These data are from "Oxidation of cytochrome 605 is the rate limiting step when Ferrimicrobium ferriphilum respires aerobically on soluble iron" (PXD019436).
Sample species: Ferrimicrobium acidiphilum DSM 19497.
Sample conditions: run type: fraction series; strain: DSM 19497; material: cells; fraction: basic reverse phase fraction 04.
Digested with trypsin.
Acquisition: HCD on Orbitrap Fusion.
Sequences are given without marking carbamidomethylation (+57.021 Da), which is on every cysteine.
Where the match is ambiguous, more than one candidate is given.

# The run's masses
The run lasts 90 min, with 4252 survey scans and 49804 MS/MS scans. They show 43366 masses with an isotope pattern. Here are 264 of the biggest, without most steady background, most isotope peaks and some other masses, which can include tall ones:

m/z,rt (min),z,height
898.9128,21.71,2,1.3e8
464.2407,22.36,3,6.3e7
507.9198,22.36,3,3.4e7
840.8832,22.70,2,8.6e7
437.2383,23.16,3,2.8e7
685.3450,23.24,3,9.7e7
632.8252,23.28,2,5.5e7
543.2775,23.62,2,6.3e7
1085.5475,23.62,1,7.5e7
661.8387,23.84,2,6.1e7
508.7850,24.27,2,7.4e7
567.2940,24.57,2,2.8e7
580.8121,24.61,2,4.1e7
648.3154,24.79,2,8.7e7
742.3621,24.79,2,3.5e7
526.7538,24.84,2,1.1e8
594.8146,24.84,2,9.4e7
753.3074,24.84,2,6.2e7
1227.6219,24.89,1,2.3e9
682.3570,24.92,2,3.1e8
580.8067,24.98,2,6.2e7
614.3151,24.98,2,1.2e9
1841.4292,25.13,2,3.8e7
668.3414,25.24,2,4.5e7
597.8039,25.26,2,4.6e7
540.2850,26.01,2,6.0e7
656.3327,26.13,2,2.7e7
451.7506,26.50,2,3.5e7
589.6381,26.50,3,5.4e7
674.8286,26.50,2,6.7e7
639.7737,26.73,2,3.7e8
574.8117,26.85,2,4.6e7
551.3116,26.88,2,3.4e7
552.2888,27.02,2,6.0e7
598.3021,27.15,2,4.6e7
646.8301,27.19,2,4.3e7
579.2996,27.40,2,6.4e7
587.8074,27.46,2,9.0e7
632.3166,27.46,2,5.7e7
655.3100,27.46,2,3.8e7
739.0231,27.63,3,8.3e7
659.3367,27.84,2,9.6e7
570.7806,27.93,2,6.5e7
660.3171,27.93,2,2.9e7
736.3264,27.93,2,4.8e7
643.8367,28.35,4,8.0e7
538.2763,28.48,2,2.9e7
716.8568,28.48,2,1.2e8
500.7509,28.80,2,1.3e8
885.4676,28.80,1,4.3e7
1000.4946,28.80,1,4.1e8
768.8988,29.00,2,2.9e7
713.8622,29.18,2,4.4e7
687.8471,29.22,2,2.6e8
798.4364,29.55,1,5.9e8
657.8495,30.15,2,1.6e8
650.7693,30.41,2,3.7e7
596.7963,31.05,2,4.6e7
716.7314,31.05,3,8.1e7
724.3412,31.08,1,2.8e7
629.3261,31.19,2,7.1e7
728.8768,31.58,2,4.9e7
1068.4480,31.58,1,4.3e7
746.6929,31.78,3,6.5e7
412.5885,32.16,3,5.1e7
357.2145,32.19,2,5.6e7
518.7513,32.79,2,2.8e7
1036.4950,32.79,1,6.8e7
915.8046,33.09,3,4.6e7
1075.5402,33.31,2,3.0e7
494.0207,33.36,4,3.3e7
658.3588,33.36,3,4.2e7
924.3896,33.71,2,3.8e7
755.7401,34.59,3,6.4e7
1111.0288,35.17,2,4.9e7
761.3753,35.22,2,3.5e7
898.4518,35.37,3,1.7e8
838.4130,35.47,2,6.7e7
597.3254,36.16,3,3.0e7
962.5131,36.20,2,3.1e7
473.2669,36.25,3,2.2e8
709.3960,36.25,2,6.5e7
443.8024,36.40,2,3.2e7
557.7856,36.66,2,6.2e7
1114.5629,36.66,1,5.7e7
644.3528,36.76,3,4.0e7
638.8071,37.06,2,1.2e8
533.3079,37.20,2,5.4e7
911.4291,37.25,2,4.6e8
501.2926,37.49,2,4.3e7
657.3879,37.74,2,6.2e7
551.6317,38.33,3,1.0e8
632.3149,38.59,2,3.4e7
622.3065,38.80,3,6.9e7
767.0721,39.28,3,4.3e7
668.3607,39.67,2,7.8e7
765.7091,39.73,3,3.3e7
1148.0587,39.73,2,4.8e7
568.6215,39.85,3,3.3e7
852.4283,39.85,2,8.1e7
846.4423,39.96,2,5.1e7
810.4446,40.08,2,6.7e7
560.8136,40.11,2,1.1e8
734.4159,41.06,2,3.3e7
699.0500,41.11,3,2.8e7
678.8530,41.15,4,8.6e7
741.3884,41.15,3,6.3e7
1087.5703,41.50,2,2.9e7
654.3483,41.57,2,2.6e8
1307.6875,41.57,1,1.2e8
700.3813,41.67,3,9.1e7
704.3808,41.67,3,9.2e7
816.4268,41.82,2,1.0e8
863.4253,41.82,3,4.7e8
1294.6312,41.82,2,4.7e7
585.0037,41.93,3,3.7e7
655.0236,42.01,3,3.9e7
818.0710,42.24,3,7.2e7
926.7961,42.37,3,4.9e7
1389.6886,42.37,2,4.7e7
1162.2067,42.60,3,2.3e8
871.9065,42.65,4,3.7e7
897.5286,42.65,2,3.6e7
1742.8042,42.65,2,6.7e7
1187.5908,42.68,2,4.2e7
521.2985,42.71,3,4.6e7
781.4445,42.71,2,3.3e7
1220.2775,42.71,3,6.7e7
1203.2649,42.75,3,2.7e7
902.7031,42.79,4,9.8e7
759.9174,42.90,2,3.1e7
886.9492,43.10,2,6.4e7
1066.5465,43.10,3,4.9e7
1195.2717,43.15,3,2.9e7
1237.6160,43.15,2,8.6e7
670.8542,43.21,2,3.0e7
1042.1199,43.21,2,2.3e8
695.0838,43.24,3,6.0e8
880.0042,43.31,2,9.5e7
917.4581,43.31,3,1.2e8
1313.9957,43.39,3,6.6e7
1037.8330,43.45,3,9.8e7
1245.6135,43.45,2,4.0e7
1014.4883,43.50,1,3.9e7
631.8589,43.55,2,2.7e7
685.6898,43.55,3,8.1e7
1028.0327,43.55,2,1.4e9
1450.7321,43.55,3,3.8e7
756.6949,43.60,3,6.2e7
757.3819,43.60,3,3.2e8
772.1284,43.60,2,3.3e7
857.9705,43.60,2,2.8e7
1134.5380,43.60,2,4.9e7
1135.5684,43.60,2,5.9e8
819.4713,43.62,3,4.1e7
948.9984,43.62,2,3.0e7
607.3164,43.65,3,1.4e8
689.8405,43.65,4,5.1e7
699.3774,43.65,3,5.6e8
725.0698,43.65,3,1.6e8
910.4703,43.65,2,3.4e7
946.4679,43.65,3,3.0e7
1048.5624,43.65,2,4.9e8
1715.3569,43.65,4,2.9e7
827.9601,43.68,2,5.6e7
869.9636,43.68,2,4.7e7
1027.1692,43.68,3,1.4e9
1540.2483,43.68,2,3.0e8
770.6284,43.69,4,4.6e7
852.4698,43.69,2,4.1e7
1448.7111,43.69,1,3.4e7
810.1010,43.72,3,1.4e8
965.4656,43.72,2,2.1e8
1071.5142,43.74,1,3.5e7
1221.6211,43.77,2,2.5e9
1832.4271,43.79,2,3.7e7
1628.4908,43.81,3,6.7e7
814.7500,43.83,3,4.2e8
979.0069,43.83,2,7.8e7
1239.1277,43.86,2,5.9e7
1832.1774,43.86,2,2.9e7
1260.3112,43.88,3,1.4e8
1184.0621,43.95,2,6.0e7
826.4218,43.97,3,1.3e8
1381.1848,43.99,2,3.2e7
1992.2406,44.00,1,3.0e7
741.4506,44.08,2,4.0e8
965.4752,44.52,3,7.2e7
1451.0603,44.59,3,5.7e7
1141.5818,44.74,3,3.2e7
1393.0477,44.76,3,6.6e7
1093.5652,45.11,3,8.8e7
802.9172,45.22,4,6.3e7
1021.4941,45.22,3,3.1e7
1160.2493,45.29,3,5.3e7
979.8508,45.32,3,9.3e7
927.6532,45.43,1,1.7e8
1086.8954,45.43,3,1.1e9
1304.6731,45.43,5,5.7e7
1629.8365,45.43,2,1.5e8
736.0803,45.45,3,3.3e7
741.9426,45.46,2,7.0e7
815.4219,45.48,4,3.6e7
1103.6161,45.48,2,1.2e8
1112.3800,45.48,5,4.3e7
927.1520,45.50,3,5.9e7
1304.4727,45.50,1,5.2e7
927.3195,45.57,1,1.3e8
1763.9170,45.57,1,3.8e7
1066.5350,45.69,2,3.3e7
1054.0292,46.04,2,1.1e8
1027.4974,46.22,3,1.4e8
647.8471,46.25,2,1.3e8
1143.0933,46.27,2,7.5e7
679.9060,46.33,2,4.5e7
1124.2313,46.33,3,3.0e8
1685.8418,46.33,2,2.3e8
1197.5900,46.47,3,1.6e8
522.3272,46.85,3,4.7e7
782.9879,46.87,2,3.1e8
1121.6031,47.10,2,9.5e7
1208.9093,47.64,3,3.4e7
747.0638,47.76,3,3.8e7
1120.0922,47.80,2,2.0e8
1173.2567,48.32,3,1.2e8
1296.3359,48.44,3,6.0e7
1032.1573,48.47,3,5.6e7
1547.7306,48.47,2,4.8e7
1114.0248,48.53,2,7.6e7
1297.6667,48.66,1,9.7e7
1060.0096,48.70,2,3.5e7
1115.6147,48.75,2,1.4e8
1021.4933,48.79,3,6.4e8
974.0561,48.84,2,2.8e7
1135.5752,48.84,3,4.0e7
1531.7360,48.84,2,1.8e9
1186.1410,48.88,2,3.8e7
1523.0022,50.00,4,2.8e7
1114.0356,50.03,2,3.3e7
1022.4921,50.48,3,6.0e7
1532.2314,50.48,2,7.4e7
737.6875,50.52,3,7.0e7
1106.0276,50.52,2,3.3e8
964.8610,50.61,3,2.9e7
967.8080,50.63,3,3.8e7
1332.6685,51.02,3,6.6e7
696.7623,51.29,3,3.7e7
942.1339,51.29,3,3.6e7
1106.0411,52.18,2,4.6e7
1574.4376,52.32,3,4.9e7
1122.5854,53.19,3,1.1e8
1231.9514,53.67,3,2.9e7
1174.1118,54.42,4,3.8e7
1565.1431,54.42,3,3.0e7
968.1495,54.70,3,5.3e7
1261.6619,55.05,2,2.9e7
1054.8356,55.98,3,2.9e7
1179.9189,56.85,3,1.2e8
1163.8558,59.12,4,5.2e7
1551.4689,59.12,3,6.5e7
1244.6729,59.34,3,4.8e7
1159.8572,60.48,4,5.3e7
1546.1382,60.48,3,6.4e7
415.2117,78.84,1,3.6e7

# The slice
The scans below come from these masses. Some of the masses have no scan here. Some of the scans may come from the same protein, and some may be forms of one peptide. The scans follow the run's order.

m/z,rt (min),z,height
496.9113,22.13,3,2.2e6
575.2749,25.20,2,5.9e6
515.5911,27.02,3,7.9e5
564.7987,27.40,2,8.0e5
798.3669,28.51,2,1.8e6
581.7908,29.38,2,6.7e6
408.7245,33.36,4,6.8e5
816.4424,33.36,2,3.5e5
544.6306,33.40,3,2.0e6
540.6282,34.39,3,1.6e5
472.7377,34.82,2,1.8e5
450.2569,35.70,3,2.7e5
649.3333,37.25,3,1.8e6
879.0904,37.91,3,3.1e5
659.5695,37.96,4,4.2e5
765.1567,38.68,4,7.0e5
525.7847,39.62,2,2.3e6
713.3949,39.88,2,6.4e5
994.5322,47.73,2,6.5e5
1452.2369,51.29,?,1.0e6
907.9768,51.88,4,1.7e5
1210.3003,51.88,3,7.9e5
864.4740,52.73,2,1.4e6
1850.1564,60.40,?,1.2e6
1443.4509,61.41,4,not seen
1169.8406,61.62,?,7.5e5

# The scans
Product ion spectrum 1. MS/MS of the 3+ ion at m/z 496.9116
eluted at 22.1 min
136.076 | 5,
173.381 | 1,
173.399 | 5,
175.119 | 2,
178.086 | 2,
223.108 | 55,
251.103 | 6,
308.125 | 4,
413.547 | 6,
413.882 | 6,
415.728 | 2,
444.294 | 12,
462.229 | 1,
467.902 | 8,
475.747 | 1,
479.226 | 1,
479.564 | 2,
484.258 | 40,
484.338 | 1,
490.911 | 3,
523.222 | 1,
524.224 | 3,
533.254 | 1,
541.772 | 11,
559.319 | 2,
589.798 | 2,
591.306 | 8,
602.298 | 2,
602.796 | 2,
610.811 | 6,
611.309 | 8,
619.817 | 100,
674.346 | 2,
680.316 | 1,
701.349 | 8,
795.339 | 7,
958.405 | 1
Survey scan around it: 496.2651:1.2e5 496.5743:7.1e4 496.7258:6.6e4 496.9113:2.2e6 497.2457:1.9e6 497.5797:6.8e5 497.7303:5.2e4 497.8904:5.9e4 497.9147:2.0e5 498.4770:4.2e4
Likeliest peptide: SYGVDHRDDVGLR 99%
Assignments:
136.076 | 5 immonium Y,
173.381 | 1 n/a,
173.399 | 5 n/a,
175.119 | 2 y1,
178.086 | 2 n/a,
223.108 | 55 a2,
251.103 | 6 b2,
308.125 | 4 b3,
413.547 | 6 y11^3,
413.882 | 6 y11^3 iso1,
415.728 | 2 y7^2,
444.294 | 12 y4,
462.229 | 1 n/a,
467.902 | 8 y12^3,
475.747 | 1 y8-NH3^2,
479.226 | 1 n/a,
479.564 | 2 n/a,
484.258 | 40 y8^2,
484.338 | 1 n/a,
490.911 | 3 precursor-H2O^3,
523.222 | 1 b9^2,
524.224 | 3 internal DHRD,
533.254 | 1 y9-NH3^2,
541.772 | 11 y9^2,
559.319 | 2 y5,
589.798 | 2 n/a,
591.306 | 8 y10^2,
602.298 | 2 n/a,
602.796 | 2 n/a,
610.811 | 6 y11-H2O^2,
611.309 | 8 y11-NH3^2,
619.817 | 100 y11^2,
674.346 | 2 y6,
680.316 | 1 n/a,
701.349 | 8 y12^2,
795.339 | 7 n/a,
958.405 | 1 n/a

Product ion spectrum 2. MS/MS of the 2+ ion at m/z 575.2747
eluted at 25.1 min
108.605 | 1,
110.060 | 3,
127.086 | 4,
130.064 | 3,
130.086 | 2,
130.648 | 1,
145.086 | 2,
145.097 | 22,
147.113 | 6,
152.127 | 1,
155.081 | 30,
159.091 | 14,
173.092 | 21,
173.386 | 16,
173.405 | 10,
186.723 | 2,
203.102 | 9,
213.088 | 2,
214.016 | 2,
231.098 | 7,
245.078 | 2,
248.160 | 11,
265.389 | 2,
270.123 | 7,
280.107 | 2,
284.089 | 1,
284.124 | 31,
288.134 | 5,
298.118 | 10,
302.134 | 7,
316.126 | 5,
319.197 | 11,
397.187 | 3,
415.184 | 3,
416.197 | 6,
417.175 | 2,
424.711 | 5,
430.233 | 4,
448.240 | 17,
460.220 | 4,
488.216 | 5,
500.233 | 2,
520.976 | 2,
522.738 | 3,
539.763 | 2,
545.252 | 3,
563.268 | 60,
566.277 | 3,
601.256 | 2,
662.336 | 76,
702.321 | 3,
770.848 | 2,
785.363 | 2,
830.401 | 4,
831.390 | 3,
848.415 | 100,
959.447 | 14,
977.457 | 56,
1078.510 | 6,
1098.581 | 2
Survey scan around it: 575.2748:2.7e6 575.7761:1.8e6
Likeliest peptide: ATEWVDEATK 99%
Assignments:
108.605 | 1 n/a,
110.060 | 3 n/a,
127.086 | 4 n/a,
130.064 | 3 n/a,
130.086 | 2 y1-NH3,
130.648 | 1 n/a,
145.086 | 2 n/a,
145.097 | 22 a2,
147.113 | 6 y1,
152.127 | 1 n/a,
155.081 | 30 b2-H2O,
159.091 | 14 immonium W,
173.092 | 21 b2,
173.386 | 16 n/a,
173.405 | 10 n/a,
186.723 | 2 n/a,
203.102 | 9 internal TE-CO,
213.088 | 2 internal TE-H2O,
214.016 | 2 n/a,
231.098 | 7 internal TE,
245.078 | 2 internal DE,
248.160 | 11 y2,
265.389 | 2 n/a,
270.123 | 7 n/a,
280.107 | 2 n/a,
284.089 | 1 n/a,
284.124 | 31 b3-H2O,
288.134 | 5 internal EW-CO,
298.118 | 10 internal EW-H2O,
302.134 | 7 b3,
316.126 | 5 internal EW,
319.197 | 11 y3,
397.187 | 3 n/a,
415.184 | 3 internal VDEA,
416.197 | 6 y7-NH3^2,
417.175 | 2 internal TEW,
424.711 | 5 y7^2,
430.233 | 4 y4-H2O,
448.240 | 17 y4,
460.220 | 4 a4,
488.216 | 5 b4,
500.233 | 2 n/a,
520.976 | 2 n/a,
522.738 | 3 n/a,
539.763 | 2 n/a,
545.252 | 3 y5-H2O,
563.268 | 60 y5,
566.277 | 3 n/a,
601.256 | 2 n/a,
662.336 | 76 y6,
702.321 | 3 n/a,
770.848 | 2 n/a,
785.363 | 2 n/a,
830.401 | 4 y7-H2O,
831.390 | 3 y7-NH3,
848.415 | 100 y7,
959.447 | 14 y8-H2O,
977.457 | 56 y8,
1078.510 | 6 y9,
1098.581 | 2 n/a

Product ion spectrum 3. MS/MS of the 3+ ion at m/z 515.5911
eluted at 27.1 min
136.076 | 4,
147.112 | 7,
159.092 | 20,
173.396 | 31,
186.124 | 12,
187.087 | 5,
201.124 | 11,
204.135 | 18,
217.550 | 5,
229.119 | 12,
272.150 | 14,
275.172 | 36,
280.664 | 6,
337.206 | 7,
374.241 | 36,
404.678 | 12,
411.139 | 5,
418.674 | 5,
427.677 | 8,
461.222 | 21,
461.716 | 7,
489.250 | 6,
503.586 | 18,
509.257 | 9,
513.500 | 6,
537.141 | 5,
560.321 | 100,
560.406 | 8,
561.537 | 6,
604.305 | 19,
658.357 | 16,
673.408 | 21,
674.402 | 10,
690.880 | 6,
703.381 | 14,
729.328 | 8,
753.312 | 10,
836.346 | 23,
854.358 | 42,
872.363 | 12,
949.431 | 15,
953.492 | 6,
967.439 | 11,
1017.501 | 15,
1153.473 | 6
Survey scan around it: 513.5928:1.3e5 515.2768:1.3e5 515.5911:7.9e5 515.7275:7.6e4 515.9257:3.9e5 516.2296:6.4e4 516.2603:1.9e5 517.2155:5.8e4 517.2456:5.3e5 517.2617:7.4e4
Likeliest peptide: EEKPDDGTIWVAGK 90%
Assignments:
136.076 | 4 n/a,
147.112 | 7 y1,
159.092 | 20 immonium W,
173.396 | 31 n/a,
186.124 | 12 y2-H2O,
187.087 | 5 n/a,
201.124 | 11 n/a,
204.135 | 18 y2,
217.550 | 5 n/a,
229.119 | 12 n/a,
272.150 | 14 y5-NH3^2,
275.172 | 36 y3,
280.664 | 6 y5^2,
337.206 | 7 y6^2,
374.241 | 36 y4,
404.678 | 12 n/a,
411.139 | 5 n/a,
418.674 | 5 n/a,
427.677 | 8 b8-H2O^2,
461.222 | 21 n/a,
461.716 | 7 n/a,
489.250 | 6 n/a,
503.586 | 18 n/a,
509.257 | 9 n/a,
513.500 | 6 n/a,
537.141 | 5 n/a,
560.321 | 100 y5,
560.406 | 8 n/a,
561.537 | 6 n/a,
604.305 | 19 n/a,
658.357 | 16 n/a,
673.408 | 21 y6,
674.402 | 10 n/a,
690.880 | 6 n/a,
703.381 | 14 n/a,
729.328 | 8 n/a,
753.312 | 10 b7-H2O,
836.346 | 23 n/a,
854.358 | 42 b8-H2O,
872.363 | 12 b8,
949.431 | 15 n/a,
953.492 | 6 n/a,
967.439 | 11 b9-H2O,
1017.501 | 15 n/a,
1153.473 | 6 n/a

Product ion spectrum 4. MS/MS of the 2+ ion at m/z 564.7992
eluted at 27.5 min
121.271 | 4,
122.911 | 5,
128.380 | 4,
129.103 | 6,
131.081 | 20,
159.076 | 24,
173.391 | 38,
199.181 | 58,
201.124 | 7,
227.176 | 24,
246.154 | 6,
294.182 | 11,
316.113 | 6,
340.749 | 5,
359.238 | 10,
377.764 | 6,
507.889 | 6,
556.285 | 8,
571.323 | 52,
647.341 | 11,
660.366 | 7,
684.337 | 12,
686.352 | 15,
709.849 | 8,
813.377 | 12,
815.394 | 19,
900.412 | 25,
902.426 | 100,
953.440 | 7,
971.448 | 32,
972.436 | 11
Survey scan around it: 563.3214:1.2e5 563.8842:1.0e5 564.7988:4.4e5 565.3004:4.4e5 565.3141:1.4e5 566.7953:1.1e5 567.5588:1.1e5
Likeliest peptide: LLSEDPDLAR 99%
Assignments:
121.271 | 4 n/a,
122.911 | 5 n/a,
128.380 | 4 n/a,
129.103 | 6 n/a,
131.081 | 20 n/a,
159.076 | 24 n/a,
173.391 | 38 n/a,
199.181 | 58 a2,
201.124 | 7 internal LS,
227.176 | 24 b2,
246.154 | 6 y2,
294.182 | 11 n/a,
316.113 | 6 n/a,
340.749 | 5 n/a,
359.238 | 10 y3,
377.764 | 6 n/a,
507.889 | 6 n/a,
556.285 | 8 precursor-NH3^2,
571.323 | 52 y5,
647.341 | 11 n/a,
660.366 | 7 n/a,
684.337 | 12 n/a,
686.352 | 15 y6,
709.849 | 8 n/a,
813.377 | 12 n/a,
815.394 | 19 y7,
900.412 | 25 n/a,
902.426 | 100 y8,
953.440 | 7 n/a,
971.448 | 32 n/a,
972.436 | 11 n/a

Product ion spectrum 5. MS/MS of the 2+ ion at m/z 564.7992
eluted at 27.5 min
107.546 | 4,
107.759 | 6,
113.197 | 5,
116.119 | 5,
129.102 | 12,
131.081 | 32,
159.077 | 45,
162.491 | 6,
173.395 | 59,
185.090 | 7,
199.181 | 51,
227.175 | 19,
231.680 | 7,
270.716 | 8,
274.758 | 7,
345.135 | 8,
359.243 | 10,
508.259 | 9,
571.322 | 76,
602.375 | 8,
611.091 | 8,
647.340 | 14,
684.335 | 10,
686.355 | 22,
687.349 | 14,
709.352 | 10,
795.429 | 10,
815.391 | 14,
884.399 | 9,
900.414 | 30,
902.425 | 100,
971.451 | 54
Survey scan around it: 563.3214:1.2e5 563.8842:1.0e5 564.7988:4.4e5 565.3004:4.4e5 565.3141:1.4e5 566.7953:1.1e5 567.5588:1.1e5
The same precursor as scan 4 and at about the same time. Shared peaks include scan 4's b2, y3, y5, y6, y7 and y8.
Likeliest peptide: LLSEDPDLAR 99%
Assignments:
107.546 | 4 n/a,
107.759 | 6 n/a,
113.197 | 5 n/a,
116.119 | 5 n/a,
129.102 | 12 n/a,
131.081 | 32 n/a,
159.077 | 45 n/a,
162.491 | 6 n/a,
173.395 | 59 n/a,
185.090 | 7 n/a,
199.181 | 51 a2,
227.175 | 19 b2,
231.680 | 7 n/a,
270.716 | 8 n/a,
274.758 | 7 n/a,
345.135 | 8 n/a,
359.243 | 10 y3,
508.259 | 9 y9^2,
571.322 | 76 y5,
602.375 | 8 n/a,
611.091 | 8 n/a,
647.340 | 14 n/a,
684.335 | 10 n/a,
686.355 | 22 y6,
687.349 | 14 n/a,
709.352 | 10 n/a,
795.429 | 10 n/a,
815.391 | 14 y7,
884.399 | 9 n/a,
900.414 | 30 n/a,
902.425 | 100 y8,
971.451 | 54 n/a

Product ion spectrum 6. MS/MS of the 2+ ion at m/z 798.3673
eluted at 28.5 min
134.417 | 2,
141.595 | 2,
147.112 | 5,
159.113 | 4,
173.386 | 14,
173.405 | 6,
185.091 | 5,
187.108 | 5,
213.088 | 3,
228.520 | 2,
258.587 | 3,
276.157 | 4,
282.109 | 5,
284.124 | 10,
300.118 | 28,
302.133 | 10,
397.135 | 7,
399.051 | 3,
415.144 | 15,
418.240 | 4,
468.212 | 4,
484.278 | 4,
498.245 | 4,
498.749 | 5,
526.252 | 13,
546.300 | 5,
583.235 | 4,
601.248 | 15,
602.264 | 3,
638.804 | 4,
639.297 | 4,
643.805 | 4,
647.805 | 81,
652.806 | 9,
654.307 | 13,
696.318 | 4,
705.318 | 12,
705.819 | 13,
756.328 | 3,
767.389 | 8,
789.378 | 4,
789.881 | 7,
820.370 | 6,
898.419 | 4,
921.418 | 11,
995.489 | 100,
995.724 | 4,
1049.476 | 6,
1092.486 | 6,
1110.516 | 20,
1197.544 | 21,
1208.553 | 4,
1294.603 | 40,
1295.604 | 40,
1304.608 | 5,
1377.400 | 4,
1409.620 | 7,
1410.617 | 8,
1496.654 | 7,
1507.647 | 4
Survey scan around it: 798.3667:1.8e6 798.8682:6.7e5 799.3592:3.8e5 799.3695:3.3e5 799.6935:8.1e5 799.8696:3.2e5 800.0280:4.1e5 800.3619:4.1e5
Likeliest peptide: VSDPSDPMIQSYEK 99%
Assignments:
134.417 | 2 n/a,
141.595 | 2 n/a,
147.112 | 5 y1,
159.113 | 4 a2,
173.386 | 14 n/a,
173.405 | 6 n/a,
185.091 | 5 internal PS,
187.108 | 5 b2,
213.088 | 3 internal DP,
228.520 | 2 n/a,
258.587 | 3 n/a,
276.157 | 4 y2,
282.109 | 5 internal SDP-H2O,
284.124 | 10 b3-H2O,
300.118 | 28 internal SDP,
302.133 | 10 b3,
397.135 | 7 n/a,
399.051 | 3 n/a,
415.144 | 15 internal DPSD,
418.240 | 4 n/a,
468.212 | 4 b5-H2O,
484.278 | 4 n/a,
498.245 | 4 y8^2,
498.749 | 5 y8^2 iso1,
526.252 | 13 y4,
546.300 | 5 n/a,
583.235 | 4 b6-H2O,
601.248 | 15 b6,
602.264 | 3 n/a,
638.804 | 4 y11-H2O^2,
639.297 | 4 y11-NH3^2,
643.805 | 4 n/a,
647.805 | 81 y11^2,
652.806 | 9 n/a,
654.307 | 13 y5,
696.318 | 4 y12-H2O^2,
705.318 | 12 y12^2,
705.819 | 13 y12^2 iso1,
756.328 | 3 n/a,
767.389 | 8 y6,
789.378 | 4 n/a,
789.881 | 7 n/a,
820.370 | 6 n/a,
898.419 | 4 y7,
921.418 | 11 n/a,
995.489 | 100 y8,
995.724 | 4 n/a,
1049.476 | 6 n/a,
1092.486 | 6 y9-H2O,
1110.516 | 20 y9,
1197.544 | 21 y10,
1208.553 | 4 n/a,
1294.603 | 40 y11,
1295.604 | 40 y11 iso1,
1304.608 | 5 n/a,
1377.400 | 4 n/a,
1409.620 | 7 y12,
1410.617 | 8 y12 iso1,
1496.654 | 7 y13,
1507.647 | 4 n/a

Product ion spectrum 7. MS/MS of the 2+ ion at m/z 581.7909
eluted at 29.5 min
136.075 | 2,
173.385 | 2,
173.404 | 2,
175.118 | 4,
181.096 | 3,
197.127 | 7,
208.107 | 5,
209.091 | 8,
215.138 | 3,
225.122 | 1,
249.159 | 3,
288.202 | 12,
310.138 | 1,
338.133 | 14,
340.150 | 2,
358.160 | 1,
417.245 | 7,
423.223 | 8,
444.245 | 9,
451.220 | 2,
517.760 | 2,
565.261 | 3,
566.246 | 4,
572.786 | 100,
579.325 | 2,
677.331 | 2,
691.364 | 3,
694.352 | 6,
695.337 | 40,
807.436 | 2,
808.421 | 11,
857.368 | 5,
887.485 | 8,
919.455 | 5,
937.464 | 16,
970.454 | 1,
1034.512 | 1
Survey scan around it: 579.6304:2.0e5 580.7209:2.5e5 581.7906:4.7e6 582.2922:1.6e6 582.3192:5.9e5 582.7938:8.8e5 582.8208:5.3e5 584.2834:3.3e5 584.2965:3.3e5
Likeliest peptide: QPEIDYQ(+0.98)LR 99%
Assignments:
136.075 | 2 immonium Y,
173.385 | 2 n/a,
173.404 | 2 n/a,
175.118 | 4 y1,
181.096 | 3 n/a,
197.127 | 7 n/a,
208.107 | 5 b2-H2O,
209.091 | 8 b2-NH3,
215.138 | 3 n/a,
225.122 | 1 n/a,
249.159 | 3 n/a,
288.202 | 12 y2,
310.138 | 1 n/a,
338.133 | 14 b3-NH3,
340.150 | 2 internal EID-H2O,
358.160 | 1 internal EID,
417.245 | 7 y3,
423.223 | 8 n/a,
444.245 | 9 n/a,
451.220 | 2 b4-NH3,
517.760 | 2 y8^2,
565.261 | 3 b5-H2O,
566.246 | 4 b5-NH3,
572.786 | 100 precursor-H2O^2,
579.325 | 2 n/a,
677.331 | 2 y5-H2O,
691.364 | 3 n/a,
694.352 | 6 n/a,
695.337 | 40 y5,
807.436 | 2 n/a,
808.421 | 11 y6,
857.368 | 5 b7-H2O,
887.485 | 8 n/a,
919.455 | 5 y7-H2O,
937.464 | 16 y7,
970.454 | 1 b8-H2O,
1034.512 | 1 y8

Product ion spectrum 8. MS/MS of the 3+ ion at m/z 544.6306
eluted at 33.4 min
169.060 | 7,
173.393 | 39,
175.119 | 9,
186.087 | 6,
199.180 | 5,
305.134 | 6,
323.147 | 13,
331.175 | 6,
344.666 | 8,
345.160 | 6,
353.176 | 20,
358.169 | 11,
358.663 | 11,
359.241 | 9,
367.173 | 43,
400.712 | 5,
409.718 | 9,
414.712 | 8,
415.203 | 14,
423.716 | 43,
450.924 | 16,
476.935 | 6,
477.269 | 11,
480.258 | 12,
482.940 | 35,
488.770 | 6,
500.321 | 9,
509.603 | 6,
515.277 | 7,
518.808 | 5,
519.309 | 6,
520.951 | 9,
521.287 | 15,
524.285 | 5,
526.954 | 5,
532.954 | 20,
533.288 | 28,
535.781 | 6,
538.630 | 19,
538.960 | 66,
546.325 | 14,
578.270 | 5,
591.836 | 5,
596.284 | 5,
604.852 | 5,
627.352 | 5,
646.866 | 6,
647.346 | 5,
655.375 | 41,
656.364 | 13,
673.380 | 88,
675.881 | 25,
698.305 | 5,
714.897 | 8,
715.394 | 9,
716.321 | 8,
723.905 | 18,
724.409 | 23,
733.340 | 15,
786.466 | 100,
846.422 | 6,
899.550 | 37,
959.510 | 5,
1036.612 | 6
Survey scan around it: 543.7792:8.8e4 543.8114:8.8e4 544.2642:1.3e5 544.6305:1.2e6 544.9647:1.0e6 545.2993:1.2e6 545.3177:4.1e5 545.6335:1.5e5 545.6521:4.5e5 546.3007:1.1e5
Likeliest peptide: ANHTATHLLQWALR 99%
Assignments:
169.060 | 7 b2-NH3,
173.393 | 39 n/a,
175.119 | 9 y1,
186.087 | 6 b2,
199.180 | 5 n/a,
305.134 | 6 b3-H2O,
323.147 | 13 b3,
331.175 | 6 n/a,
344.666 | 8 n/a,
345.160 | 6 n/a,
353.176 | 20 n/a,
358.169 | 11 b7-H2O^2,
358.663 | 11 b7-NH3^2,
359.241 | 9 y3,
367.173 | 43 b7^2,
400.712 | 5 n/a,
409.718 | 9 n/a,
414.712 | 8 b8-H2O^2,
415.203 | 14 b8-NH3^2,
423.716 | 43 b8^2,
450.924 | 16 n/a,
476.935 | 6 n/a,
477.269 | 11 n/a,
480.258 | 12 b9^2,
482.940 | 35 y12^3,
488.770 | 6 n/a,
500.321 | 9 n/a,
509.603 | 6 n/a,
515.277 | 7 n/a,
518.808 | 5 y8^2,
519.309 | 6 y8^2 iso1,
520.951 | 9 y13^3,
521.287 | 15 y13^3 iso1,
524.285 | 5 n/a,
526.954 | 5 n/a,
532.954 | 20 n/a,
533.288 | 28 n/a,
535.781 | 6 n/a,
538.630 | 19 precursor-H2O^3,
538.960 | 66 precursor-NH3^3,
546.325 | 14 n/a,
578.270 | 5 b6-H2O,
591.836 | 5 n/a,
596.284 | 5 b6,
604.852 | 5 y10^2,
627.352 | 5 n/a,
646.866 | 6 y11-NH3^2,
647.346 | 5 n/a,
655.375 | 41 y11^2,
656.364 | 13 n/a,
673.380 | 88 y5,
675.881 | 25 n/a,
698.305 | 5 n/a,
714.897 | 8 y12-H2O^2,
715.394 | 9 y12-NH3^2,
716.321 | 8 b7-NH3,
723.905 | 18 y12^2,
724.409 | 23 y12^2 iso1,
733.340 | 15 b7,
786.466 | 100 y6,
846.422 | 6 b8,
899.550 | 37 y7,
959.510 | 5 b9,
1036.612 | 6 y8

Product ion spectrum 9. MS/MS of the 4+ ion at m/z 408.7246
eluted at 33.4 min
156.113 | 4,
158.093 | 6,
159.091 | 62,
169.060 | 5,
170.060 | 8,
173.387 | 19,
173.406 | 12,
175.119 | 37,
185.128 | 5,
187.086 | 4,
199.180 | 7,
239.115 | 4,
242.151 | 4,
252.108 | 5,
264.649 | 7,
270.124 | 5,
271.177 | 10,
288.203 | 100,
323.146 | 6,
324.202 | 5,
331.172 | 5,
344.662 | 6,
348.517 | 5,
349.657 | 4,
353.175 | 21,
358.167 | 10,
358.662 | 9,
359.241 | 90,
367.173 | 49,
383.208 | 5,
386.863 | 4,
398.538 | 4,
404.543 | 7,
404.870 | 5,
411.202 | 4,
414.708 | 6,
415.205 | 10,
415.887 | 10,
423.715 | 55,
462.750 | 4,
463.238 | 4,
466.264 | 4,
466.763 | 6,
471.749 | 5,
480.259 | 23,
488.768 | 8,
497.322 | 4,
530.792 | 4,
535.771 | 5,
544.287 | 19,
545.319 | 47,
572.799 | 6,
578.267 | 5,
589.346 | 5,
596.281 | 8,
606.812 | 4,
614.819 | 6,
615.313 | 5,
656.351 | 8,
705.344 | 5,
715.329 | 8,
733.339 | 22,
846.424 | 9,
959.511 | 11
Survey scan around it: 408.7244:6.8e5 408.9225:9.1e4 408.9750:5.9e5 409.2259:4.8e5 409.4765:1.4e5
The same neutral mass as scan 8, at another charge and at about the same time. Recurring here: that scan's b7, b7^2, b8, b8^2, b9, b9^2, y1 and y3.
Likeliest peptide: ANHTATHLLQWALR 99%
Assignments:
156.113 | 4 n/a,
158.093 | 6 a2,
159.091 | 62 immonium W,
169.060 | 5 b2-NH3,
170.060 | 8 n/a,
173.387 | 19 n/a,
173.406 | 12 n/a,
175.119 | 37 y1,
185.128 | 5 internal AL,
187.086 | 4 n/a,
199.180 | 7 n/a,
239.115 | 4 b5-H2O^2,
242.151 | 4 internal LQ,
252.108 | 5 internal NH,
264.649 | 7 y4-NH3^2,
270.124 | 5 n/a,
271.177 | 10 y2-NH3,
288.203 | 100 y2,
323.146 | 6 b3,
324.202 | 5 n/a,
331.172 | 5 n/a,
344.662 | 6 n/a,
348.517 | 5 n/a,
349.657 | 4 n/a,
353.175 | 21 n/a,
358.167 | 10 b7-H2O^2,
358.662 | 9 b7-NH3^2,
359.241 | 90 y3,
367.173 | 49 b7^2,
383.208 | 5 n/a,
386.863 | 4 n/a,
398.538 | 4 n/a,
404.543 | 7 n/a,
404.870 | 5 n/a,
411.202 | 4 internal HTAT,
414.708 | 6 b8-H2O^2,
415.205 | 10 b8-NH3^2,
415.887 | 10 n/a,
423.715 | 55 b8^2,
462.750 | 4 n/a,
463.238 | 4 n/a,
466.264 | 4 n/a,
466.763 | 6 n/a,
471.749 | 5 b9-NH3^2,
480.259 | 23 b9^2,
488.768 | 8 n/a,
497.322 | 4 n/a,
530.792 | 4 n/a,
535.771 | 5 b10-NH3^2,
544.287 | 19 b10^2,
545.319 | 47 y4,
572.799 | 6 n/a,
578.267 | 5 b6-H2O,
589.346 | 5 n/a,
596.281 | 8 b6,
606.812 | 4 n/a,
614.819 | 6 n/a,
615.313 | 5 n/a,
656.351 | 8 y5-NH3,
705.344 | 5 a7,
715.329 | 8 b7-H2O,
733.339 | 22 b7,
846.424 | 9 b8,
959.511 | 11 b9

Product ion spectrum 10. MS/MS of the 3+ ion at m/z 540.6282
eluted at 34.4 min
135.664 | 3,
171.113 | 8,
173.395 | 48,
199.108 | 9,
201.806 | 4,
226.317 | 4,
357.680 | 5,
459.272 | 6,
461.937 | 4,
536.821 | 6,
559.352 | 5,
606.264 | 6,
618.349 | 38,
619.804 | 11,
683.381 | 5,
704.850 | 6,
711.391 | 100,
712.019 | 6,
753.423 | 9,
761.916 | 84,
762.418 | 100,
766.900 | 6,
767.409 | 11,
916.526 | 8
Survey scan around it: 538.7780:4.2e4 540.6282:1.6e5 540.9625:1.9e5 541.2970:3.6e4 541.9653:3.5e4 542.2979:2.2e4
Likeliest peptide: PTWYRPPYGIITR 99%
Assignments:
135.664 | 3 n/a,
171.113 | 8 a2,
173.395 | 48 n/a,
199.108 | 9 b2,
201.806 | 4 n/a,
226.317 | 4 n/a,
357.680 | 5 n/a,
459.272 | 6 n/a,
461.937 | 4 n/a,
536.821 | 6 y9^2,
559.352 | 5 y5,
606.264 | 6 n/a,
618.349 | 38 y10^2,
619.804 | 11 n/a,
683.381 | 5 n/a,
704.850 | 6 n/a,
711.391 | 100 y11^2,
712.019 | 6 n/a,
753.423 | 9 n/a,
761.916 | 84 y12^2,
762.418 | 100 y12^2 iso1,
766.900 | 6 n/a,
767.409 | 11 n/a,
916.526 | 8 y8

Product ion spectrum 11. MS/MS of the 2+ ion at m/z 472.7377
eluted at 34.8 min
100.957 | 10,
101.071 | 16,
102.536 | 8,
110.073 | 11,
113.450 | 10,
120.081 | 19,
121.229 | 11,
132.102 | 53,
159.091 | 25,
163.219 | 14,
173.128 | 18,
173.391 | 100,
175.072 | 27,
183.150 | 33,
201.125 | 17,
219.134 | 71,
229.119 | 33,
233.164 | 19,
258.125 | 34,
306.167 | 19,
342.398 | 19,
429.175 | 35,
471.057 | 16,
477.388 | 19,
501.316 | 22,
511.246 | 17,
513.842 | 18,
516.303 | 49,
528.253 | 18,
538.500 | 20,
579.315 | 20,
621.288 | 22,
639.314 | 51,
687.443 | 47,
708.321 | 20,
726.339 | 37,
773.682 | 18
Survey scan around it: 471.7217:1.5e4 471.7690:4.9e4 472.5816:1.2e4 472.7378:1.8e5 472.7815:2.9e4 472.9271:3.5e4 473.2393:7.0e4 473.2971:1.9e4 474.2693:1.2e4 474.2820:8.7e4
Likeliest peptide: AGQGDPLSSL 65%
Assignments:
100.957 | 10 n/a,
101.071 | 16 a2,
102.536 | 8 n/a,
110.073 | 11 n/a,
113.450 | 10 n/a,
120.081 | 19 n/a,
121.229 | 11 n/a,
132.102 | 53 y1,
159.091 | 25 n/a,
163.219 | 14 n/a,
173.128 | 18 n/a,
173.391 | 100 n/a,
175.072 | 27 n/a,
183.150 | 33 n/a,
201.125 | 17 y2-H2O,
219.134 | 71 y2,
229.119 | 33 n/a,
233.164 | 19 n/a,
258.125 | 34 n/a,
306.167 | 19 y3,
342.398 | 19 n/a,
429.175 | 35 b5,
471.057 | 16 n/a,
477.388 | 19 n/a,
501.316 | 22 n/a,
511.246 | 17 n/a,
513.842 | 18 n/a,
516.303 | 49 y5,
528.253 | 18 n/a,
538.500 | 20 n/a,
579.315 | 20 n/a,
621.288 | 22 n/a,
639.314 | 51 b7,
687.443 | 47 n/a,
708.321 | 20 b8-H2O,
726.339 | 37 b8,
773.682 | 18 n/a

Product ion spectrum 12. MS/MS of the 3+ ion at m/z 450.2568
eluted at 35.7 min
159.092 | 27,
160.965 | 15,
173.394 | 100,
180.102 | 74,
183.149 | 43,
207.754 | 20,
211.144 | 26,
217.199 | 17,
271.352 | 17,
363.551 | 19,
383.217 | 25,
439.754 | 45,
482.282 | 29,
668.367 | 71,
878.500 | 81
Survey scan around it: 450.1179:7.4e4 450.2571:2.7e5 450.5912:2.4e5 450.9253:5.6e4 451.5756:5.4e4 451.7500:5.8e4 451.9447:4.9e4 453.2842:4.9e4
Likeliest peptide: LM(+15.99)PLPIWVAHR 85%; LMP(+15.99)LPIWVAHR 5%
Assignments (best match):
159.092 | 27 immonium W,
160.965 | 15 n/a,
173.394 | 100 n/a,
180.102 | 74 n/a,
183.149 | 43 internal PL-CO,
207.754 | 20 n/a,
211.144 | 26 internal PL,
217.199 | 17 n/a,
271.352 | 17 n/a,
363.551 | 19 y9^3,
383.217 | 25 y3,
439.754 | 45 y7^2,
482.282 | 29 y4,
668.367 | 71 y5,
878.500 | 81 y7

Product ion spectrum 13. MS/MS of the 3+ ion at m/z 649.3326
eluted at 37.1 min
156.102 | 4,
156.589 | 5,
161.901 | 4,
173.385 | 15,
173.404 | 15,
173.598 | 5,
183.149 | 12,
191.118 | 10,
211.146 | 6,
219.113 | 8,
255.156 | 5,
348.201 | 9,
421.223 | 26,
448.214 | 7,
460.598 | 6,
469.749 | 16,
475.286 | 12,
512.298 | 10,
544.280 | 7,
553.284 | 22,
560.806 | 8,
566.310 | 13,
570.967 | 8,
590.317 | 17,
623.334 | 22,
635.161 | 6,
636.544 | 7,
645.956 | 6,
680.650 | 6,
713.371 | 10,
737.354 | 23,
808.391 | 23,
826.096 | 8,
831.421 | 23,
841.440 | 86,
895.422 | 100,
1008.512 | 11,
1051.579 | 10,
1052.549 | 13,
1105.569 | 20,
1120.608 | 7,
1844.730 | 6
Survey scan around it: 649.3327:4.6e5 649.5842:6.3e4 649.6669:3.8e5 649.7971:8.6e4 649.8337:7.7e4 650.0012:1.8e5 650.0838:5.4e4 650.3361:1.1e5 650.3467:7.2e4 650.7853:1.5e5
Likeliest peptide: AFPHIFQPLSAM(+15.99)N(+0.98)SQIK 95%
Assignments:
156.102 | 4 n/a,
156.589 | 5 n/a,
161.901 | 4 n/a,
173.385 | 15 n/a,
173.404 | 15 n/a,
173.598 | 5 n/a,
183.149 | 12 internal PL-CO,
191.118 | 10 a2,
211.146 | 6 internal PL,
219.113 | 8 b2,
255.156 | 5 n/a,
348.201 | 9 n/a,
421.223 | 26 b7^2,
448.214 | 7 y8^2,
460.598 | 6 n/a,
469.749 | 16 b8^2,
475.286 | 12 y4,
512.298 | 10 n/a,
544.280 | 7 y10-H2O^2,
553.284 | 22 y10^2,
560.806 | 8 b10-H2O^2,
566.310 | 13 b5,
570.967 | 8 n/a,
590.317 | 17 y5,
623.334 | 22 internal PHIFQ,
635.161 | 6 n/a,
636.544 | 7 n/a,
645.956 | 6 n/a,
680.650 | 6 n/a,
713.371 | 10 b6,
737.354 | 23 y6,
808.391 | 23 y7,
826.096 | 8 n/a,
831.421 | 23 y8-CH4SO,
841.440 | 86 b7,
895.422 | 100 y8,
1008.512 | 11 y9,
1051.579 | 10 b9,
1052.549 | 13 n/a,
1105.569 | 20 y10,
1120.608 | 7 b10-H2O,
1844.730 | 6 n/a

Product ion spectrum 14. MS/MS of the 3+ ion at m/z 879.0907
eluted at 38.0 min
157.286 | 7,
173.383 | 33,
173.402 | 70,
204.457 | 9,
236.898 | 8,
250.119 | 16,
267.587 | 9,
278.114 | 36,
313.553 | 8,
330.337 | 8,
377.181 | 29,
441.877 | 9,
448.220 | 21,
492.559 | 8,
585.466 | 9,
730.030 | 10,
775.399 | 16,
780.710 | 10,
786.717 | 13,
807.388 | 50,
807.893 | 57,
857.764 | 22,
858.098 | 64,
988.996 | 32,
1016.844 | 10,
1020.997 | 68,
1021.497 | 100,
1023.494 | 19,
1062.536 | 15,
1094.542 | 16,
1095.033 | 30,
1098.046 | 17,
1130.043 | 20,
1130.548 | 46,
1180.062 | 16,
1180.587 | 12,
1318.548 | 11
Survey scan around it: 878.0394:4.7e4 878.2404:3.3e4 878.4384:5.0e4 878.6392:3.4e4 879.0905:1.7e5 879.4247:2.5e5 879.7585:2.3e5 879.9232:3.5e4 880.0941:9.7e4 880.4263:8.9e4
Likeliest peptide: NYVAFPSKDPQFHM(+15.99)NAGFFVFR 60%
Assignments:
157.286 | 7 n/a,
173.383 | 33 n/a,
173.402 | 70 n/a,
204.457 | 9 n/a,
236.898 | 8 n/a,
250.119 | 16 a2,
267.587 | 9 n/a,
278.114 | 36 b2,
313.553 | 8 n/a,
330.337 | 8 n/a,
377.181 | 29 b3,
441.877 | 9 n/a,
448.220 | 21 b4,
492.559 | 8 n/a,
585.466 | 9 n/a,
730.030 | 10 n/a,
775.399 | 16 n/a,
780.710 | 10 n/a,
786.717 | 13 n/a,
807.388 | 50 y13^2,
807.893 | 57 y13^2 iso1,
857.764 | 22 precursor-CH4SO^3,
858.098 | 64 precursor-CH4SO^3 iso1,
988.996 | 32 y17-CH4SO^2,
1016.844 | 10 n/a,
1020.997 | 68 y17^2,
1021.497 | 100 y17^2 iso1,
1023.494 | 19 n/a,
1062.536 | 15 y18-CH4SO^2,
1094.542 | 16 y18^2,
1095.033 | 30 n/a,
1098.046 | 17 y19-CH4SO^2,
1130.043 | 20 y19^2,
1130.548 | 46 y19^2 iso1,
1180.062 | 16 n/a,
1180.587 | 12 n/a,
1318.548 | 11 n/a

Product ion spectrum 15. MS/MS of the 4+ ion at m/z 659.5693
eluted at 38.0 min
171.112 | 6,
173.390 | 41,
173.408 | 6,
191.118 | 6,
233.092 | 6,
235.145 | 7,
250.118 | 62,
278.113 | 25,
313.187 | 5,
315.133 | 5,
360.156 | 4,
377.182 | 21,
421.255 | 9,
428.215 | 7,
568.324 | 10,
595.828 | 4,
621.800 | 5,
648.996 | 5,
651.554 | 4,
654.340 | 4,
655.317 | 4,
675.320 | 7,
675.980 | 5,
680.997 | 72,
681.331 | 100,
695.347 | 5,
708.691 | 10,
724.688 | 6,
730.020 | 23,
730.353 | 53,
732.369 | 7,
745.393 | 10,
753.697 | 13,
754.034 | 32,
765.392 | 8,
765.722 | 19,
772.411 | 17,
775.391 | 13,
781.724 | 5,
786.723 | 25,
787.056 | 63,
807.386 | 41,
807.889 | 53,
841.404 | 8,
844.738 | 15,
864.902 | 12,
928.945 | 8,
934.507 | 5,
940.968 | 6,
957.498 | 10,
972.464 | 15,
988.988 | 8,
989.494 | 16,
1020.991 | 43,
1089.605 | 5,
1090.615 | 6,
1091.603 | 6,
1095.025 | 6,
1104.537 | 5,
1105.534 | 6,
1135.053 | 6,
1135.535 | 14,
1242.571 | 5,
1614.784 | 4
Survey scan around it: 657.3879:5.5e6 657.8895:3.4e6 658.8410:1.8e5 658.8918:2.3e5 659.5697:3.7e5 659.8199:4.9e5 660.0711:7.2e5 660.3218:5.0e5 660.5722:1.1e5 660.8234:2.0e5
Likeliest peptide: NYVAFPSKDPQFHM(+15.99)NAGFFVFR 99%
Assignments:
171.112 | 6 internal VA,
173.390 | 41 n/a,
173.408 | 6 n/a,
191.118 | 6 n/a,
233.092 | 6 n/a,
235.145 | 7 n/a,
250.118 | 62 a2,
278.113 | 25 b2,
313.187 | 5 internal PSK,
315.133 | 5 n/a,
360.156 | 4 b3-NH3,
377.182 | 21 b3,
421.255 | 9 y3,
428.215 | 7 internal PSKD,
568.324 | 10 y4,
595.828 | 4 n/a,
621.800 | 5 n/a,
648.996 | 5 n/a,
651.554 | 4 n/a,
654.340 | 4 n/a,
655.317 | 4 precursor-NH3^4,
675.320 | 7 b6-NH3,
675.980 | 5 n/a,
680.997 | 72 y17^3,
681.331 | 100 y17^3 iso1,
695.347 | 5 n/a,
708.691 | 10 n/a,
724.688 | 6 n/a,
730.020 | 23 y18^3,
730.353 | 53 y18^3 iso1,
732.369 | 7 n/a,
745.393 | 10 n/a,
753.697 | 13 y19^3,
754.034 | 32 y19^3 iso1,
765.392 | 8 n/a,
765.722 | 19 n/a,
772.411 | 17 y6,
775.391 | 13 y13-CH4SO^2,
781.724 | 5 n/a,
786.723 | 25 y20^3,
787.056 | 63 y20^3 iso1,
807.386 | 41 y13^2,
807.889 | 53 y13^2 iso1,
841.404 | 8 n/a,
844.738 | 15 n/a,
864.902 | 12 y14^2,
928.945 | 8 y15^2,
934.507 | 5 n/a,
940.968 | 6 n/a,
957.498 | 10 y8,
972.464 | 15 y16^2,
988.988 | 8 y17-CH4SO^2,
989.494 | 16 y17-CH4SO^2 iso1,
1020.991 | 43 y17^2,
1089.605 | 5 n/a,
1090.615 | 6 n/a,
1091.603 | 6 n/a,
1095.025 | 6 n/a,
1104.537 | 5 y9,
1105.534 | 6 y9 iso1,
1135.053 | 6 n/a,
1135.535 | 14 n/a,
1242.571 | 5 n/a,
1614.784 | 4 n/a

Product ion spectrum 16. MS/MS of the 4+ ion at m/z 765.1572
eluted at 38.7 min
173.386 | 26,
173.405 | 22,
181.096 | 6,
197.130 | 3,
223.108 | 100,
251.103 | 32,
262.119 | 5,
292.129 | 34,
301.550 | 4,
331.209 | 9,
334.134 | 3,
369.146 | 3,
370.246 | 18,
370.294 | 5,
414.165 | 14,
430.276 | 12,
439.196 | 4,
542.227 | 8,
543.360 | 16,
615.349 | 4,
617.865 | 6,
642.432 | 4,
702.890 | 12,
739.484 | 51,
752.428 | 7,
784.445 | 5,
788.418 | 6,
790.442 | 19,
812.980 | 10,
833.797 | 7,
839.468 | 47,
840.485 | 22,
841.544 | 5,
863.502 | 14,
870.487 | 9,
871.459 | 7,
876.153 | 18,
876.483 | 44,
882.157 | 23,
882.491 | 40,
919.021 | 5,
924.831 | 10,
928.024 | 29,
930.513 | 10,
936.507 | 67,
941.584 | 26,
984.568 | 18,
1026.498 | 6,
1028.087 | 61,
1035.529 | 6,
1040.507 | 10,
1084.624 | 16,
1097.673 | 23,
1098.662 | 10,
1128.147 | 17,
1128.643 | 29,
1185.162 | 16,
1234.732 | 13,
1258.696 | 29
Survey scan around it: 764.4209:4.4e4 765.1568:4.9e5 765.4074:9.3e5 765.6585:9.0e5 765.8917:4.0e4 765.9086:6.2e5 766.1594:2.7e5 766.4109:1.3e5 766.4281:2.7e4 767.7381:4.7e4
Likeliest peptide: SYYQFNSLSIETYKVHGVTTPVIVGVR 99%
Assignments:
173.386 | 26 n/a,
173.405 | 22 n/a,
181.096 | 6 n/a,
197.130 | 3 internal PV,
223.108 | 100 a2,
251.103 | 32 b2,
262.119 | 5 internal FN,
292.129 | 34 internal YQ,
301.550 | 4 n/a,
331.209 | 9 y3,
334.134 | 3 n/a,
369.146 | 3 n/a,
370.246 | 18 y7^2,
370.294 | 5 n/a,
414.165 | 14 b3,
430.276 | 12 y4,
439.196 | 4 internal YQF,
542.227 | 8 b4,
543.360 | 16 y5,
615.349 | 4 n/a,
617.865 | 6 y12^2,
642.432 | 4 y6,
702.890 | 12 n/a,
739.484 | 51 y7,
752.428 | 7 y21^3,
784.445 | 5 n/a,
788.418 | 6 n/a,
790.442 | 19 y22^3,
812.980 | 10 y15^2,
833.797 | 7 n/a,
839.468 | 47 y23^3,
840.485 | 22 n/a,
841.544 | 5 n/a,
863.502 | 14 y16^2,
870.487 | 9 n/a,
871.459 | 7 n/a,
876.153 | 18 n/a,
876.483 | 44 n/a,
882.157 | 23 y24^3,
882.491 | 40 y24^3 iso1,
919.021 | 5 y17-H2O^2,
924.831 | 10 n/a,
928.024 | 29 y17^2,
930.513 | 10 n/a,
936.507 | 67 y25^3,
941.584 | 26 y9,
984.568 | 18 y18^2,
1026.498 | 6 n/a,
1028.087 | 61 y19^2,
1035.529 | 6 n/a,
1040.507 | 10 n/a,
1084.624 | 16 y20^2,
1097.673 | 23 y11,
1098.662 | 10 n/a,
1128.147 | 17 y21^2,
1128.643 | 29 y21^2 iso1,
1185.162 | 16 y22^2,
1234.732 | 13 y12,
1258.696 | 29 y23^2

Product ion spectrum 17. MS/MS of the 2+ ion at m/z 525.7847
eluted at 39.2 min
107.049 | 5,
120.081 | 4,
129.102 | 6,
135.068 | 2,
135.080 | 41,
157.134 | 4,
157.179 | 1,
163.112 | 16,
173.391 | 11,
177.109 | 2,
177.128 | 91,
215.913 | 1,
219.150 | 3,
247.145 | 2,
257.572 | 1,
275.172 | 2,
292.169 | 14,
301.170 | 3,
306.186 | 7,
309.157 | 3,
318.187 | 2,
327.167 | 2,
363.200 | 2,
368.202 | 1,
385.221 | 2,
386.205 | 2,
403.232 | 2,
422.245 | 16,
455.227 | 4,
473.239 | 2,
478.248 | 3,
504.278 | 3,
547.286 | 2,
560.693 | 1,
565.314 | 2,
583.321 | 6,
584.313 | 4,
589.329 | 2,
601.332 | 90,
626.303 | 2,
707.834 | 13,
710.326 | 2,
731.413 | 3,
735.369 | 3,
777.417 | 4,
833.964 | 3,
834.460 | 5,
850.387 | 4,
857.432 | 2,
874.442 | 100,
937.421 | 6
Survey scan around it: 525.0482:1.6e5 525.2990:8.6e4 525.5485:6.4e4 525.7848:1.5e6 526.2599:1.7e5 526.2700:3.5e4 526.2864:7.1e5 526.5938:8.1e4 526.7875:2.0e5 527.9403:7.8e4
Likeliest peptide: unidentified

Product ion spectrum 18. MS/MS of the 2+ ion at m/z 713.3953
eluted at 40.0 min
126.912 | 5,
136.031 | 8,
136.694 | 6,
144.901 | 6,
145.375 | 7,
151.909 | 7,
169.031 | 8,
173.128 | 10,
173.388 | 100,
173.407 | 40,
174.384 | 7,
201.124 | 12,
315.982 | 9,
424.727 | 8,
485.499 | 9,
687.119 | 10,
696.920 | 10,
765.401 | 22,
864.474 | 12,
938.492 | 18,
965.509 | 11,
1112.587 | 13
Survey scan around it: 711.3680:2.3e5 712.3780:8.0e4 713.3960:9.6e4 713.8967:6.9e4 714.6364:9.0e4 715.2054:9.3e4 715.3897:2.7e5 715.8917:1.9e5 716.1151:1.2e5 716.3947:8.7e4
Likeliest peptide: TVLFTVAGM(+15.99)VPFK 90%
Assignments:
126.912 | 5 n/a,
136.031 | 8 n/a,
136.694 | 6 n/a,
144.901 | 6 n/a,
145.375 | 7 n/a,
151.909 | 7 n/a,
169.031 | 8 n/a,
173.128 | 10 a2,
173.388 | 100 n/a,
173.407 | 40 n/a,
174.384 | 7 n/a,
201.124 | 12 b2,
315.982 | 9 n/a,
424.727 | 8 n/a,
485.499 | 9 n/a,
687.119 | 10 n/a,
696.920 | 10 n/a,
765.401 | 22 y7,
864.474 | 12 y8,
938.492 | 18 n/a,
965.509 | 11 y9,
1112.587 | 13 y10

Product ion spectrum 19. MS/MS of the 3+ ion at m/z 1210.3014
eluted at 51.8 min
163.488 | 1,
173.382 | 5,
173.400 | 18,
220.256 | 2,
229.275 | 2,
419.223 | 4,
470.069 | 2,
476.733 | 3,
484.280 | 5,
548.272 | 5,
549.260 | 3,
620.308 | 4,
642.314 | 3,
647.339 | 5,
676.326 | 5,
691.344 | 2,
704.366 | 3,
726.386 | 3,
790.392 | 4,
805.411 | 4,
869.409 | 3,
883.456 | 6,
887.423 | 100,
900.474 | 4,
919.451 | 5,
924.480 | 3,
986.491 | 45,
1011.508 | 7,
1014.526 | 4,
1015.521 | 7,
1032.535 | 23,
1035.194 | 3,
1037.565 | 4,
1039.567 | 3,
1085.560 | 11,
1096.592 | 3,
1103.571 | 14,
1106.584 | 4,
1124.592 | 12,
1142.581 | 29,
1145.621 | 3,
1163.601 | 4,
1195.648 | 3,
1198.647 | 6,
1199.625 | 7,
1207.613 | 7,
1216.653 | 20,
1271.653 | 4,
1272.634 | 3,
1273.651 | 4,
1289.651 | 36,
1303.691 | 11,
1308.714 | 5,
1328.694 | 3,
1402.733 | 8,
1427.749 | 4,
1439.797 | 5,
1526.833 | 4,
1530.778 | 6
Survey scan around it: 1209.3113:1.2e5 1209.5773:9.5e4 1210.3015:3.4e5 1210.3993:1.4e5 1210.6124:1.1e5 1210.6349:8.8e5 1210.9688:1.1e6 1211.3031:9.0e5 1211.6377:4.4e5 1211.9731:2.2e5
Likeliest peptide: EIVAAYGTNIAISPTIAGDLQQIFGVVPNGAEGSQK 99%
Assignments:
163.488 | 1 n/a,
173.382 | 5 n/a,
173.400 | 18 n/a,
220.256 | 2 n/a,
229.275 | 2 n/a,
419.223 | 4 y4,
470.069 | 2 n/a,
476.733 | 3 n/a,
484.280 | 5 b5,
548.272 | 5 y5,
549.260 | 3 n/a,
620.308 | 4 n/a,
642.314 | 3 n/a,
647.339 | 5 b6,
676.326 | 5 y7,
691.344 | 2 n/a,
704.366 | 3 b7,
726.386 | 3 n/a,
790.392 | 4 n/a,
805.411 | 4 b8,
869.409 | 3 y9-H2O,
883.456 | 6 n/a,
887.423 | 100 y9,
900.474 | 4 n/a,
919.451 | 5 b9,
924.480 | 3 n/a,
986.491 | 45 y10,
1011.508 | 7 n/a,
1014.526 | 4 b10-H2O,
1015.521 | 7 b10-NH3,
1032.535 | 23 b10,
1035.194 | 3 n/a,
1037.565 | 4 n/a,
1039.567 | 3 n/a,
1085.560 | 11 y11,
1096.592 | 3 n/a,
1103.571 | 14 b11,
1106.584 | 4 n/a,
1124.592 | 12 n/a,
1142.581 | 29 y12,
1145.621 | 3 n/a,
1163.601 | 4 y23^2,
1195.648 | 3 n/a,
1198.647 | 6 b12-H2O,
1199.625 | 7 b12-NH3,
1207.613 | 7 n/a,
1216.653 | 20 b12,
1271.653 | 4 y13-H2O,
1272.634 | 3 y13-NH3,
1273.651 | 4 n/a,
1289.651 | 36 y13,
1303.691 | 11 b13,
1308.714 | 5 n/a,
1328.694 | 3 n/a,
1402.733 | 8 y14,
1427.749 | 4 n/a,
1439.797 | 5 n/a,
1526.833 | 4 n/a,
1530.778 | 6 y15

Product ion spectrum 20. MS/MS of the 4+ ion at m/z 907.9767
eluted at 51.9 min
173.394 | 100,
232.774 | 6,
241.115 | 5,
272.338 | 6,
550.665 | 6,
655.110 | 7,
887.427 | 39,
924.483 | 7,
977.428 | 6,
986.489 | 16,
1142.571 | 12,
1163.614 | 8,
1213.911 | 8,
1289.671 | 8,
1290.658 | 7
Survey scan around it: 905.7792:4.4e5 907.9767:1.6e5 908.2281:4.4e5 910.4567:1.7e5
The same neutral mass as scan 19, at another charge and at about the same time. The peaks in common include that scan's y9, y10, y12, y13 and y23^2.
Likeliest peptide: EIVAAYGTNIAISPTIAGDLQQIFGVVPNGAEGSQK 60%
Assignments:
173.394 | 100 n/a,
232.774 | 6 n/a,
241.115 | 5 n/a,
272.338 | 6 n/a,
550.665 | 6 n/a,
655.110 | 7 n/a,
887.427 | 39 y9,
924.483 | 7 n/a,
977.428 | 6 n/a,
986.489 | 16 y10,
1142.571 | 12 y12,
1163.614 | 8 y23^2,
1213.911 | 8 n/a,
1289.671 | 8 y13,
1290.658 | 7 y26-NH3^2

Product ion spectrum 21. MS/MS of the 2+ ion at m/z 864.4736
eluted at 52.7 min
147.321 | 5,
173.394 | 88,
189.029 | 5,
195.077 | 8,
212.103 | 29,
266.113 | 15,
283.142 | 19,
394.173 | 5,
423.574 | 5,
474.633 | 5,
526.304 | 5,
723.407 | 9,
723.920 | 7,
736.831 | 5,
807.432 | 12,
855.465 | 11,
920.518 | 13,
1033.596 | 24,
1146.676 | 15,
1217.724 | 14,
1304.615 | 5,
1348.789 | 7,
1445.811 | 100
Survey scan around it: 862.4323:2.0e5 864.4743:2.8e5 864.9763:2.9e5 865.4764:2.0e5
Likeliest peptide: NPAPMAILLFDLDGLK 90%
Assignments:
147.321 | 5 n/a,
173.394 | 88 n/a,
189.029 | 5 n/a,
195.077 | 8 b2-NH3,
212.103 | 29 b2,
266.113 | 15 b3-NH3,
283.142 | 19 b3,
394.173 | 5 n/a,
423.574 | 5 n/a,
474.633 | 5 n/a,
526.304 | 5 internal PMAIL,
723.407 | 9 y13^2,
723.920 | 7 n/a,
736.831 | 5 n/a,
807.432 | 12 y7,
855.465 | 11 precursor-H2O^2,
920.518 | 13 y8,
1033.596 | 24 y9,
1146.676 | 15 y10,
1217.724 | 14 y11,
1304.615 | 5 n/a,
1348.789 | 7 n/a,
1445.811 | 100 y13

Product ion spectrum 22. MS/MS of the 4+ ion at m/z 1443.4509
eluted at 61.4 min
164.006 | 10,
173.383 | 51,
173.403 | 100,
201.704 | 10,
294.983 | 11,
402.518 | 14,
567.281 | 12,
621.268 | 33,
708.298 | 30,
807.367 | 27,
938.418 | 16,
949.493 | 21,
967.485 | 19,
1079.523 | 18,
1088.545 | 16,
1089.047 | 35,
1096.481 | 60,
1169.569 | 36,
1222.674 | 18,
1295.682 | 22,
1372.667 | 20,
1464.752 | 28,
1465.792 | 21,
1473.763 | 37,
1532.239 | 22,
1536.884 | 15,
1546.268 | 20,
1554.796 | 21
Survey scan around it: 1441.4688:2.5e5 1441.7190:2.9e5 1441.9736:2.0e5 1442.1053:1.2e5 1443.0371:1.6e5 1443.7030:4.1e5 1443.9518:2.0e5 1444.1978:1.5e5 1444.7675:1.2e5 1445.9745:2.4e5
Likeliest peptide: not identified

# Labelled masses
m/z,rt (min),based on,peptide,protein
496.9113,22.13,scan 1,SYGVDHRDDVGLR,alaS
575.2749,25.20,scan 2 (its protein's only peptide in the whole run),ATEWVDEATK,"Holin-X, holin superfamily III (A0A0D8FTK7) (rests on one peptide)"
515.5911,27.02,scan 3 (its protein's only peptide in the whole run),EEKPDDGTIWVAGK,ftsE (rests on one peptide)
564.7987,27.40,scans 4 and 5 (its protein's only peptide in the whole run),LLSEDPDLAR,arlS2 (rests on one peptide)
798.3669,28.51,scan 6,VSDPSDPMIQSYEK,Uncharacterized protein (A0A0D8FVY4)
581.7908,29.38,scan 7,QPEIDYQ(+0.98)LR,Uncharacterized protein (A0A0D8FVY4)
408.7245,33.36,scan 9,ANHTATHLLQWALR,alaS
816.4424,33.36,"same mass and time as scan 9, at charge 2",ANHTATHLLQWALR,alaS
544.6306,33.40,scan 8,ANHTATHLLQWALR,alaS
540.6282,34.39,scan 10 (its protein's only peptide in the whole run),PTWYRPPYGIITR,pgdA (rests on one peptide)
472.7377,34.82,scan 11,AGQGDPLSSL (uncertain),"metK, if the peptide is right"
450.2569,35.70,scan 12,LM(+15.99)PLPIWVAHR (site uncertain),metK
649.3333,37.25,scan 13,AFPHIFQPLSAM(+15.99)N(+0.98)SQIK,Uncharacterized protein (A0A0D8FVY4)
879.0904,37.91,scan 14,NYVAFPSKDPQFHM(+15.99)NAGFFVFR (uncertain),"Uncharacterized protein (A0A0D8FVY4), if the peptide is right"
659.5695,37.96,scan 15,NYVAFPSKDPQFHM(+15.99)NAGFFVFR,Uncharacterized protein (A0A0D8FVY4)
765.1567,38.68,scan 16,SYYQFNSLSIETYKVHGVTTPVIVGVR,Uncharacterized protein (A0A0D8FVY4)
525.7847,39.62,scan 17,unknown,-
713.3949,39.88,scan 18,TVLFTVAGM(+15.99)VPFK,alaS
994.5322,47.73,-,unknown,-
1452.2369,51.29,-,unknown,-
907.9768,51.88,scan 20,EIVAAYGTNIAISPTIAGDLQQIFGVVPNGAEGSQK (uncertain),"Uncharacterized protein (A0A0D8FVY4), if the peptide is right"
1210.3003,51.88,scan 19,EIVAAYGTNIAISPTIAGDLQQIFGVVPNGAEGSQK,Uncharacterized protein (A0A0D8FVY4)
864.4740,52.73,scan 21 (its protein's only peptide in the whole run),NPAPMAILLFDLDGLK,pleD (rests on one peptide)
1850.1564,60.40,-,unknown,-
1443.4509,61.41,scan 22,unknown,-
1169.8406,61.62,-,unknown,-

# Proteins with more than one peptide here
- Scans 1, 8, 9 and 18: 3 peptides of Alanine--tRNA ligase (alaS, A0A0D8FXD1). These scans cover residues 33-45, 260-272 and 548-561 of its 855 residues.
- Scans 6, 7, 13, 15, 16 and 19: 6 peptides of Uncharacterized protein (FEAC_18960, A0A0D8FVY4). These scans cover residues 143-164, 385-411, 489-497, 633-663 and 854-889 of its 954 residues. Scans 14 and 20 may belong here too.